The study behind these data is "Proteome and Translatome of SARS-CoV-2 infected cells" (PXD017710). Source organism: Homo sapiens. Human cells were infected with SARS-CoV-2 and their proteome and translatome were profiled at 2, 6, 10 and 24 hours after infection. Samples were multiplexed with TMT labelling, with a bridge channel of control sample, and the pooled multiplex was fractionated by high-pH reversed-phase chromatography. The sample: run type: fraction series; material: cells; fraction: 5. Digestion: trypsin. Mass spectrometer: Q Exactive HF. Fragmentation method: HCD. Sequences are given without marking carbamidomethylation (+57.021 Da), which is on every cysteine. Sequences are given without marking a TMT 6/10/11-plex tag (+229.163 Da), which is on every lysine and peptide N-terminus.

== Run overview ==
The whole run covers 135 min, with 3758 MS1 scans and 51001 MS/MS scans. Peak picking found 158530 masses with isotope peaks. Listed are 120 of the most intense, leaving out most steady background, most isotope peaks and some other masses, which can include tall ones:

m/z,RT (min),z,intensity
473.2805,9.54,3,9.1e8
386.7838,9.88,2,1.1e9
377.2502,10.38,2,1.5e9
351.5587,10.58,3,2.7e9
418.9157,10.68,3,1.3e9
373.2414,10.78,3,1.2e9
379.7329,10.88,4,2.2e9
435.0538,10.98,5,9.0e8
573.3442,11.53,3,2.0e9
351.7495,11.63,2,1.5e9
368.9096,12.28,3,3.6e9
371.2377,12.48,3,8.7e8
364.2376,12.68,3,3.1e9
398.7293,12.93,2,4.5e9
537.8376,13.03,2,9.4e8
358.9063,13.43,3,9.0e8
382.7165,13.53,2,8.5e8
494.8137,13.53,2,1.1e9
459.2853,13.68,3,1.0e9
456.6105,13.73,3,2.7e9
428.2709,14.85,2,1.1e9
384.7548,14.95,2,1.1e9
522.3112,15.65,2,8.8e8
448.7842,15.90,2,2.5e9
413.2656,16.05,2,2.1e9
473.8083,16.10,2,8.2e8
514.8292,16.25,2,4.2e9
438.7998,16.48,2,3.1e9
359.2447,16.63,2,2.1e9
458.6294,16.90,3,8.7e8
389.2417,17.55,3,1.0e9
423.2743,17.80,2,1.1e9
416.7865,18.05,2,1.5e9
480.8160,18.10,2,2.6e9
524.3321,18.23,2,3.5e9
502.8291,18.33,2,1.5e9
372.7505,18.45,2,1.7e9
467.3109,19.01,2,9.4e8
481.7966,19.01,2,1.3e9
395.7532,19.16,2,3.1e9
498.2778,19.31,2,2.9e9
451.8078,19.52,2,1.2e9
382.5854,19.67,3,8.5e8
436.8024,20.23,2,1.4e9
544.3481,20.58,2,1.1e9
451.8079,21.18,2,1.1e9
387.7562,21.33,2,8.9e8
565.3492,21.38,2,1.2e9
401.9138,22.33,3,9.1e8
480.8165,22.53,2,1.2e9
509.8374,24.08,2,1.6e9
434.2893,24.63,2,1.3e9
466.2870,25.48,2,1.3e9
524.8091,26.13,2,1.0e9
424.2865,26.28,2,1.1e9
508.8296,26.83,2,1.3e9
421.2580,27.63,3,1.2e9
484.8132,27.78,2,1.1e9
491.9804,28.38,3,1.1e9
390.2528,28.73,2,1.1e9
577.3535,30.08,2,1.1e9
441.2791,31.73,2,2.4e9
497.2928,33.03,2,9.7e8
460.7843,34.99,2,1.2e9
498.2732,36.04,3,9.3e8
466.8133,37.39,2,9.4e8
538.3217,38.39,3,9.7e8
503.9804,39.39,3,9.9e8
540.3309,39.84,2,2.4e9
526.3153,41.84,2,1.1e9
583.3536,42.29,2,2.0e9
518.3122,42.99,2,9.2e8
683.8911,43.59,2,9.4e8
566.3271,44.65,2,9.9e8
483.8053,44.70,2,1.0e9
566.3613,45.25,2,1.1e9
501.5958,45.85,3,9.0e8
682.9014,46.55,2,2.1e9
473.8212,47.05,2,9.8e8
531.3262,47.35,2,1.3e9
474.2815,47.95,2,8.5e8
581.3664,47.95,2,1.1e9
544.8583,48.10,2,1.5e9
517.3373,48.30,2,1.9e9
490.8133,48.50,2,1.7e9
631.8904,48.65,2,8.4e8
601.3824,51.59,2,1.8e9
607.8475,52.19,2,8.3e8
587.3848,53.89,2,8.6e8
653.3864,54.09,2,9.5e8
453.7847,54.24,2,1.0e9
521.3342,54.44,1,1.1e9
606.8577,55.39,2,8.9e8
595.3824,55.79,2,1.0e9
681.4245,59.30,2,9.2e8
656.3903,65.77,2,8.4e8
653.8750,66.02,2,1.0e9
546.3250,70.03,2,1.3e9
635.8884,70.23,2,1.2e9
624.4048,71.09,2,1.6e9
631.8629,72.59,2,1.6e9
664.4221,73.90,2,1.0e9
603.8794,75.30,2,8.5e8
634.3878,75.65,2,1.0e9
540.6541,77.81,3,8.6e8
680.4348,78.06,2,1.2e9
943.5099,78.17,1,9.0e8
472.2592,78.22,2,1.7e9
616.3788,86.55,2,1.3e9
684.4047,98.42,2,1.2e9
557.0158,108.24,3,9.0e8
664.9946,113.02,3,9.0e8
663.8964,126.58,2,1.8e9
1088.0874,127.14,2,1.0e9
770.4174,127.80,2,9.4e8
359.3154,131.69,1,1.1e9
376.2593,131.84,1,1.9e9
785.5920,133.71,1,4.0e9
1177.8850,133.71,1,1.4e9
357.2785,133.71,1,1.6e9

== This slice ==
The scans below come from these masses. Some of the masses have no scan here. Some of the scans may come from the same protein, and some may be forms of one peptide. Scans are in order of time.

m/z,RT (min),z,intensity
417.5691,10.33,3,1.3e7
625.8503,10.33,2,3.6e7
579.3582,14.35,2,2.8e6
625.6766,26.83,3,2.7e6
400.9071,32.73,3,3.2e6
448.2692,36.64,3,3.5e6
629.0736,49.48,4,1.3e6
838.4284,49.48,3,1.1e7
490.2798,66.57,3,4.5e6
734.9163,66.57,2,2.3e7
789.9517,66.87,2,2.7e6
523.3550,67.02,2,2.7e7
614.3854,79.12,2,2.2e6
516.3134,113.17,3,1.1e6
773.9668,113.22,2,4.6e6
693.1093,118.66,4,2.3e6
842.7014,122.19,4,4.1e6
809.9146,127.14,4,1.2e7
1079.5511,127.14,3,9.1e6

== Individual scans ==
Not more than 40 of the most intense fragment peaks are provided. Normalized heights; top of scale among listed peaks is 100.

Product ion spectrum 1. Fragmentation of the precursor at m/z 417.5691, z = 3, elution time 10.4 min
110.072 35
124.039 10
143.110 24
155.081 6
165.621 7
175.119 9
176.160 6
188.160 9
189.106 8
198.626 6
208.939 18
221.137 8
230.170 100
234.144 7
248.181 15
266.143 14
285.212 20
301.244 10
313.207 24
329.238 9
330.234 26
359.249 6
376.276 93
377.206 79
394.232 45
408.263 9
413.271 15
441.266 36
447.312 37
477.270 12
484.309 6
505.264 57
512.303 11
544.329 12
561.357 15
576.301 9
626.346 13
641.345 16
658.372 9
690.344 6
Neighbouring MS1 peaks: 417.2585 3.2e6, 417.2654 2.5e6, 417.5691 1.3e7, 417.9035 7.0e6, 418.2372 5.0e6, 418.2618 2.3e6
Putative peptide: M(ox)QANNAK
P(correct): 99%
Ions assigned:
cleaved tag 230.17
y1 376.28
b1 377.21
b2 505.26
y2 447.31
b2-64 441.27
y3 561.36
b4-64 626.35
y3-17 544.33
a2 477.27
b3-64 512.30
b3 576.30
y4-17 658.37
b4 690.34
y1-17 359.25

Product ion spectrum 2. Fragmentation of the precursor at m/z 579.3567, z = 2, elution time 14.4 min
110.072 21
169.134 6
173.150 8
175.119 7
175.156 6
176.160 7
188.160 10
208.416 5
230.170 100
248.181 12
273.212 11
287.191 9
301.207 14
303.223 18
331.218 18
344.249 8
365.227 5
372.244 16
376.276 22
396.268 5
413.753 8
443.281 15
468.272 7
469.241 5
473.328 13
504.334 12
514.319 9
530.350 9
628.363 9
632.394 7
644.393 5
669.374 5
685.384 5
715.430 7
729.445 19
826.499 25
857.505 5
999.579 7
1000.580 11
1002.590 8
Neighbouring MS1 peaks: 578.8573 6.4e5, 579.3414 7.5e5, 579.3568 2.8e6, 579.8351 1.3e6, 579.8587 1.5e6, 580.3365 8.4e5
Putative peptide: AAAANGPK
P(correct): 99%
Ions assigned:
cleaved tag 230.17
y1 376.28
b2 372.24
b3 443.28
b1 301.21
y2 473.33
a1 273.21
y3 530.35
b5 628.36
b4 514.32
a2 344.25
y5 715.43
y4 644.39
y7 857.51
b6 685.38

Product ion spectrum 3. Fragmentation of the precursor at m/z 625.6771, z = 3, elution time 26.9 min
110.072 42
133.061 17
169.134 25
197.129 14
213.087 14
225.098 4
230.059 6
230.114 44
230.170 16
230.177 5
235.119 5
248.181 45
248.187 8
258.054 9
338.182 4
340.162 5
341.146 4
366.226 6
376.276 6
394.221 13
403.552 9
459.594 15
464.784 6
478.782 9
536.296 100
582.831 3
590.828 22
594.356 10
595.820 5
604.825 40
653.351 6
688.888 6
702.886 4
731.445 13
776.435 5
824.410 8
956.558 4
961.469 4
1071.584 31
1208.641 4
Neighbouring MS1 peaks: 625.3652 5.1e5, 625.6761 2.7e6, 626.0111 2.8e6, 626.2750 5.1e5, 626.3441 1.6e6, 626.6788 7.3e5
Putative peptide: no reliable match

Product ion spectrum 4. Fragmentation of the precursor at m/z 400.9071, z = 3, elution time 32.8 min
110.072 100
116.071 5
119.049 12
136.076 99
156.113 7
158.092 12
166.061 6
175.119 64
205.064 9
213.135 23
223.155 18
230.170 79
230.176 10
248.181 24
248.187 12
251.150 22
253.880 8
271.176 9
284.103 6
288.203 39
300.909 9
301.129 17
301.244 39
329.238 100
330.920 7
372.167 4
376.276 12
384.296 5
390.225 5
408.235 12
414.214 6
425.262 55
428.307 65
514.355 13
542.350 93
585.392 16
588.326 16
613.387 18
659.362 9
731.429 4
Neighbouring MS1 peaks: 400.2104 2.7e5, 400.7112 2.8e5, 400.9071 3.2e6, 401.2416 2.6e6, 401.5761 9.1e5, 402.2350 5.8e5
Putative peptide: VVNAYHLR
P(correct): 99%
Ions assigned:
b1 329.24
imm. H 110.07
imm. Y 136.08
b3 542.35
cleaved tag 230.17
b2 428.31
y1 175.12
y3 425.26
y2 288.20
a1 301.24
y3^2+ 213.14
internal-HL 251.15
internal-HL-28 223.16
b4 613.39
internal-YH 301.13
y4 588.33
a4 585.39
a3 514.36
y3-17 408.24
y1-17 158.09
y2-17 271.18
y5 659.36
internal-YHL 414.21
internal-AYH 372.17

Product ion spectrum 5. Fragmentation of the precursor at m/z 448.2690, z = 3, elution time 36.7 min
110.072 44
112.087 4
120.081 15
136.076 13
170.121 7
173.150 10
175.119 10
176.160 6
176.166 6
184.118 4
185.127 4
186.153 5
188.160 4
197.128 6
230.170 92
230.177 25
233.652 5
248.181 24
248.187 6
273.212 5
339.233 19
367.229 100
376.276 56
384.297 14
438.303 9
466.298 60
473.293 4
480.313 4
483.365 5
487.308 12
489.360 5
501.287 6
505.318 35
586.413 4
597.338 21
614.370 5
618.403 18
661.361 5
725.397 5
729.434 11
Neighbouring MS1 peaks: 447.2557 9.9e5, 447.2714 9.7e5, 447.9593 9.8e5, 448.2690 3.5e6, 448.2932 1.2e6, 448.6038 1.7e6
Putative peptide: HVMQLEK
P(correct): 99%
Ions assigned:
b1 367.23
cleaved tag 230.17
b2 466.30
y1 376.28
imm. H 110.07
y2 505.32
b3 597.34
a1 339.23
y3 618.40
y2-18 487.31
y4-17 729.43
a2 438.30
b2^2+ 233.65
b4 725.40
b1^2+ 184.12

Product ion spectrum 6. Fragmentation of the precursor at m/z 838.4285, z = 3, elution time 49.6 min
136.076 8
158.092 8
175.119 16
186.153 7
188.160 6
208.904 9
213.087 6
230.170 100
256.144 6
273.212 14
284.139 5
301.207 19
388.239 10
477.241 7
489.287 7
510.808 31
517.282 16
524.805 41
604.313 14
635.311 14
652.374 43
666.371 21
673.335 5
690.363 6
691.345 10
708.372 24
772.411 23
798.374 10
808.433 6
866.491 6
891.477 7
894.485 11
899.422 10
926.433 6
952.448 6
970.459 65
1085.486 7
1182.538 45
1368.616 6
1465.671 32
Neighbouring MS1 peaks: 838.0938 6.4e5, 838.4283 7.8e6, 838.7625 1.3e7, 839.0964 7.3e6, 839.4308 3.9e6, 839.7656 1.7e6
Putative peptide: ASESSKPWPDATYGTGSASR
P(correct): 99%
Ions assigned:
cleaved tag 230.17
y10 970.46
y12 1182.54
b6^2+ 524.81
y14 1465.67
b10^2+ 772.41
b8^2+ 666.37
b1 301.21
b3 517.28
y1 175.12
a1 273.21
y7 635.31
b4 604.31
y9 899.42
b5 691.35
b2 388.24
y8 798.37
imm. Y 136.08
y1-17 158.09
y11 1085.49
a3 489.29
y5 477.24
internal-PW-28 256.14
y10-18 952.45
y13 1368.62
internal-PD 213.09
internal-PW 284.14
b5-18 673.34

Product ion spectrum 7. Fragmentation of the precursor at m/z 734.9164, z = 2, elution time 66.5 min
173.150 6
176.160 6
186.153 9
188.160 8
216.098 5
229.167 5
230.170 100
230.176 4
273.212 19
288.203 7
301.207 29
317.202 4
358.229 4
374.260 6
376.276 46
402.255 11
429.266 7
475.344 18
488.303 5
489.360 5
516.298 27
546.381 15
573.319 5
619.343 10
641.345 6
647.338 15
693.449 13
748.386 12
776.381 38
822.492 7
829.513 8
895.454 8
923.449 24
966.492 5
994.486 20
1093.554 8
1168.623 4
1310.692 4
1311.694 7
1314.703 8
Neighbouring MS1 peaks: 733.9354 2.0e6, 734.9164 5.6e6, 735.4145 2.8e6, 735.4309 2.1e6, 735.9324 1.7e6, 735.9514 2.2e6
Putative peptide: ATNMEFAVK
P(correct): 99%
Ions assigned:
cleaved tag 230.17
y1 376.28
b5 776.38
b1 301.21
b3 516.30
b6 923.45
b7 994.49
a1 273.21
y2 475.34
y3 546.38
b4 647.34
y4 693.45
a5 748.39
b2 402.26
a4 619.34
a6 895.45
b8 1093.55
y5 822.49
a2 374.26
a3 488.30
a7 966.49
internal-TN 216.10
y8 1168.62

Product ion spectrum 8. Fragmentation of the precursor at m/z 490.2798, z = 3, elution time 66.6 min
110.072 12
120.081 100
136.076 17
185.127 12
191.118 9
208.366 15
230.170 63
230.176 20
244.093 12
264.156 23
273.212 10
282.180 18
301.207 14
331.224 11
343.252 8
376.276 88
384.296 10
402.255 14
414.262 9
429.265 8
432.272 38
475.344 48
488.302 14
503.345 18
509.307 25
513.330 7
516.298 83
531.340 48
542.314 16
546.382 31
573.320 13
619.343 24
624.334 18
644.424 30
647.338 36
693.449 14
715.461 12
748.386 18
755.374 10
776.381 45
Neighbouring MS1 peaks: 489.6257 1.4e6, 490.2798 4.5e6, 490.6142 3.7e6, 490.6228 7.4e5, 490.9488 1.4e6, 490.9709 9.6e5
The same neutral mass as scan 7, in a different charge state and at about the same time. Shared peaks include that scan's b2, b3, b4, b5, y1, y2, y3 and y4.
Putative peptide: ATNMEFAVK
P(correct): 99%
Ions assigned:
imm. F 120.08
y1 376.28
b3 516.30
cleaved tag 230.17
y2 475.34
b5 776.38
b4 647.34
y3 546.38
a4 619.34
a5 748.39
y4 693.45
b2 402.26
a3 488.30
b1 301.21
a1 273.21

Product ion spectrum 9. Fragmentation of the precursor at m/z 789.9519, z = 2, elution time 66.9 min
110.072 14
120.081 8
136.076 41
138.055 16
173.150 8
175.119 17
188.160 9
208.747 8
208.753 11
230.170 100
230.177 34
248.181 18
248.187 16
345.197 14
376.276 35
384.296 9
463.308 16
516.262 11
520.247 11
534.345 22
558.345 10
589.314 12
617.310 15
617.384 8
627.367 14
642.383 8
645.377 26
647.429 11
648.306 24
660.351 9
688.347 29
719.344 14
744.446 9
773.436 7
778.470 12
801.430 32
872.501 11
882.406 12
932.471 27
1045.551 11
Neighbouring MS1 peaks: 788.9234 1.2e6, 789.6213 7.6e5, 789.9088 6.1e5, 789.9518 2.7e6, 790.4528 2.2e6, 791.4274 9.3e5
Putative peptide: DGNTALMIASK
P(correct): 99%
Ions assigned:
cleaved tag 230.17
y1 376.28
b6 801.43
b5 688.35
b7 932.47
y3 534.35
y2 463.31
b4 617.31
b1 345.20
a4 589.31
y5 778.47
y4 647.43
b8 1045.55
b3 516.26
a5 660.35
a6 773.44

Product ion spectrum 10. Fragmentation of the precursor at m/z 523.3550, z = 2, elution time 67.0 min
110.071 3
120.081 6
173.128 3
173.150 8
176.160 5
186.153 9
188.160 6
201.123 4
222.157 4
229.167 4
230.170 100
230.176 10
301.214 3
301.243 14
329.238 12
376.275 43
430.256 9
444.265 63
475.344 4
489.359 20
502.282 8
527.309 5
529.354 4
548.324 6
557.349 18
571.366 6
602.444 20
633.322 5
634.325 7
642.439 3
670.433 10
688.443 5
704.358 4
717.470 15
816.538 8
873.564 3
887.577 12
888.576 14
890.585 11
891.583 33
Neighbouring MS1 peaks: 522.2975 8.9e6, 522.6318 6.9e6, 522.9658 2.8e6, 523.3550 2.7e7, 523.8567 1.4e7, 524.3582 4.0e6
Putative peptide: unassigned

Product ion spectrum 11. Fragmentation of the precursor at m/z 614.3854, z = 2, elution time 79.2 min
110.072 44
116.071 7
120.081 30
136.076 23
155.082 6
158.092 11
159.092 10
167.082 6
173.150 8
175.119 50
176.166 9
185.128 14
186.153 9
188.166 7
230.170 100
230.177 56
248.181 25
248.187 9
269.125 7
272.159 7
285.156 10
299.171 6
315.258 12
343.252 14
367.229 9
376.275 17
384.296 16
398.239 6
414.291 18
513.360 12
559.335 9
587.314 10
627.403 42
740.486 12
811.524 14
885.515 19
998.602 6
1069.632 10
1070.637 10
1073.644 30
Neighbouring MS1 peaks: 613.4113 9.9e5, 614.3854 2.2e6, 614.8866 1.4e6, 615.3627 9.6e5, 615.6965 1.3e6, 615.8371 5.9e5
Putative peptide: IAVNIALER
P(correct): 99%
Ions assigned:
cleaved tag 230.17
y1 175.12
b4 627.40
y8 885.52
b2 414.29
b6 811.52
b1 343.25
b3 513.36
a1 315.26
b5 740.49
y1-17 158.09
internal-AVN 285.16
internal-AVNI 398.24
internal-NIA 299.17

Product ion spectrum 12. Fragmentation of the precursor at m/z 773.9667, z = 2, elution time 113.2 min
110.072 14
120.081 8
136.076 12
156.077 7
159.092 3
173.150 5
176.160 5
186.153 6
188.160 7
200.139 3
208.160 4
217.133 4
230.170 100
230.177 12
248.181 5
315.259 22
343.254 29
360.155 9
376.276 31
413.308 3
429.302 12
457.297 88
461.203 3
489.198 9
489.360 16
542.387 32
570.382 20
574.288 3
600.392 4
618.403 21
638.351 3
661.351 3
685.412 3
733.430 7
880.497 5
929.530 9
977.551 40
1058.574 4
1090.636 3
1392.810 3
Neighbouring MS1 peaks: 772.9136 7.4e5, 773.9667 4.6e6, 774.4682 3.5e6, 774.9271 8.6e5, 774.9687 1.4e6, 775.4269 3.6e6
Putative peptide: INIPFDELK
P(correct): 99%
Ions assigned:
cleaved tag 230.17
b2 457.30
y6 977.55
a3 542.39
y1 376.28
b1 343.25
a1 315.26
y3 618.40
b3 570.38
y2 489.36
a2 429.30
internal-PFDE 489.20
internal-PFD 360.16
b6 929.53
imm. F 120.08
y4 733.43
y5 880.50
y3-18 600.39
b7 1058.57
y7 1090.64

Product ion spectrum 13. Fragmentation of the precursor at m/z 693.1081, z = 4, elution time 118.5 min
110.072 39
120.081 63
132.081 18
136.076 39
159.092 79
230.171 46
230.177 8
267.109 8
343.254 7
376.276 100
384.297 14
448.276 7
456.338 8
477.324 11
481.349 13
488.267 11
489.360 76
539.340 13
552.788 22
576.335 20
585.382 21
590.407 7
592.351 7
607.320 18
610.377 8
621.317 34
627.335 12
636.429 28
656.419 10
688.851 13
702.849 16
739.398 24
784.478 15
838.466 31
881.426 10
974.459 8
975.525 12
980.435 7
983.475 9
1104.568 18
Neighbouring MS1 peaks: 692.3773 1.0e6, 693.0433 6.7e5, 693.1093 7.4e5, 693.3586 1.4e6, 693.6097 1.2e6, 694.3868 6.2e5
Putative peptide: AFQYVHEHYLEDADWFLK
P(correct): 99%
Ions assigned:
y1 376.28
imm. W 159.09
y2 489.36
imm. F 120.08
cleaved tag 230.17
imm. Y 136.08
imm. H 110.07
b8^2+ 621.32
b5 838.47
y3 636.43
b4 739.40
b7^2+ 552.79
b3 576.34
b7 1104.57
b9^2+ 702.85
parent-17^4+ 688.85
b6 975.53
b6^2+ 488.27
b12^2+ 881.43
internal-HE 267.11
b14^2+ 974.46
b2 448.28

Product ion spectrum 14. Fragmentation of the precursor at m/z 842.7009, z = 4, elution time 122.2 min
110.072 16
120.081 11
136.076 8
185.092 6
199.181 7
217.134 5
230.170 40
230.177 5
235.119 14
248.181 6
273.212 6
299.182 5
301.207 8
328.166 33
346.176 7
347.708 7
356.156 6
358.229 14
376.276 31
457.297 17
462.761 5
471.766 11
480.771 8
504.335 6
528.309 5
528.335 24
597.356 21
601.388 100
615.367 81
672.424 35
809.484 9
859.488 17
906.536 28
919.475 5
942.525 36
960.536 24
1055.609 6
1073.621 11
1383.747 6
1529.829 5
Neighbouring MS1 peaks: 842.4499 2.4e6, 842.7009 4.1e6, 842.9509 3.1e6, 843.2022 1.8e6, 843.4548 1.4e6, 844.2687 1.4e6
Putative peptide: QVASPFTLIIDDPSGNSFVENPHAPQK at M+1
P(correct): 99%
Ions assigned:
y3 601.39
b4 615.37
cleaved tag 230.17
b7-18 942.53
y4 672.42
internal-PFT-18 328.17
y1 376.28
y6 906.54
b3 528.34
b7 960.54
b4-18 597.36
b6 859.49
b2 457.30
imm. H 110.07
internal-PH 235.12
b1 358.23
b8 1073.62
imm. F 120.08
y5 809.48
internal-PFT 346.18
internal-PSGN 356.16
b8-18 1055.61
y2 504.34
internal-SP 185.09
b12 1529.83
y15^2+ 919.48

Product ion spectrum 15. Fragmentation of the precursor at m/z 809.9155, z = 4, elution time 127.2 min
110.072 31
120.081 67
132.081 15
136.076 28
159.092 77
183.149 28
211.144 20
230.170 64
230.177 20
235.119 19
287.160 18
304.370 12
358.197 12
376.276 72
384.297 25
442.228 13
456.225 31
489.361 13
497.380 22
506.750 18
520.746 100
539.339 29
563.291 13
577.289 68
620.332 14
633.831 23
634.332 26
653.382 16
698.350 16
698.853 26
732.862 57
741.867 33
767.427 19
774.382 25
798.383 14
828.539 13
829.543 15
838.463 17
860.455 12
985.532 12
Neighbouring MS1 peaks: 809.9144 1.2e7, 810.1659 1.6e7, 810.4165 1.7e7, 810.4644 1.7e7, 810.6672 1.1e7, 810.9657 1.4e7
Putative peptide: ETGQEHELIESMPLLEWFANNYK
P(correct): 99%
Ions assigned:
b7^2+ 520.75
imm. W 159.09
y1 376.28
b8^2+ 577.29
imm. F 120.08
cleaved tag 230.17
b11-18^2+ 732.86
b11^2+ 741.87
b6^2+ 456.23
imm. H 110.07
y2 539.34
imm. Y 136.08
internal-PL-28 183.15
b9^2+ iso1 634.33
y9-17^2+ 698.85
b5 774.38
b9^2+ 633.83
internal-PL 211.14
y4 767.43
y5 838.46
b10^2+ 698.35
y3 653.38
b12-18^2+ 798.38
y6 985.53

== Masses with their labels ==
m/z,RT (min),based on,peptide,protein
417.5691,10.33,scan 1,M(ox)QANNAK,RPL29
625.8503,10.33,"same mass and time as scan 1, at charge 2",M(ox)QANNAK,RPL29
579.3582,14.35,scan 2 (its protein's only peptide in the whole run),AAAANGPK,MAGI1 (rests on one peptide)
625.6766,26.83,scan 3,no label,-
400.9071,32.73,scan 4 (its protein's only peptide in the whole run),VVNAYHLR,PRKAA2 (rests on one peptide)
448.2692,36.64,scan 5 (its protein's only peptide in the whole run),HVMQLEK,ARID2 (rests on one peptide)
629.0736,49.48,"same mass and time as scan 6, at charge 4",ASESSKPWPDATYGTGSASR,THRAP3
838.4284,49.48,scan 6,ASESSKPWPDATYGTGSASR,THRAP3
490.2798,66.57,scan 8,ATNMEFAVK,RPS6KA3
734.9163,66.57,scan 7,ATNMEFAVK,RPS6KA3
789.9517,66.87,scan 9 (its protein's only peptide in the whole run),DGNTALMIASK,KIDINS220 (rests on one peptide)
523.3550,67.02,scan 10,no label,-
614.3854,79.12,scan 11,IAVNIALER,YTHDC2
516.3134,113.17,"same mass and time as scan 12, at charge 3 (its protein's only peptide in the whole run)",INIPFDELK,ALG11 (rests on one peptide)
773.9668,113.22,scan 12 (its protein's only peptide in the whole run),INIPFDELK,ALG11 (rests on one peptide)
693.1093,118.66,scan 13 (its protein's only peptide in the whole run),AFQYVHEHYLEDADWFLK,C1GALT1 (rests on one peptide)
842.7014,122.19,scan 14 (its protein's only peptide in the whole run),QVASPFTLIIDDPSGNSFVENPHAPQK at M+1,ZPR1 (rests on one peptide)
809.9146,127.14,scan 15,ETGQEHELIESMPLLEWFANNYK,ETF1
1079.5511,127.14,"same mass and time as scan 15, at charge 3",ETGQEHELIESMPLLEWFANNYK,ETF1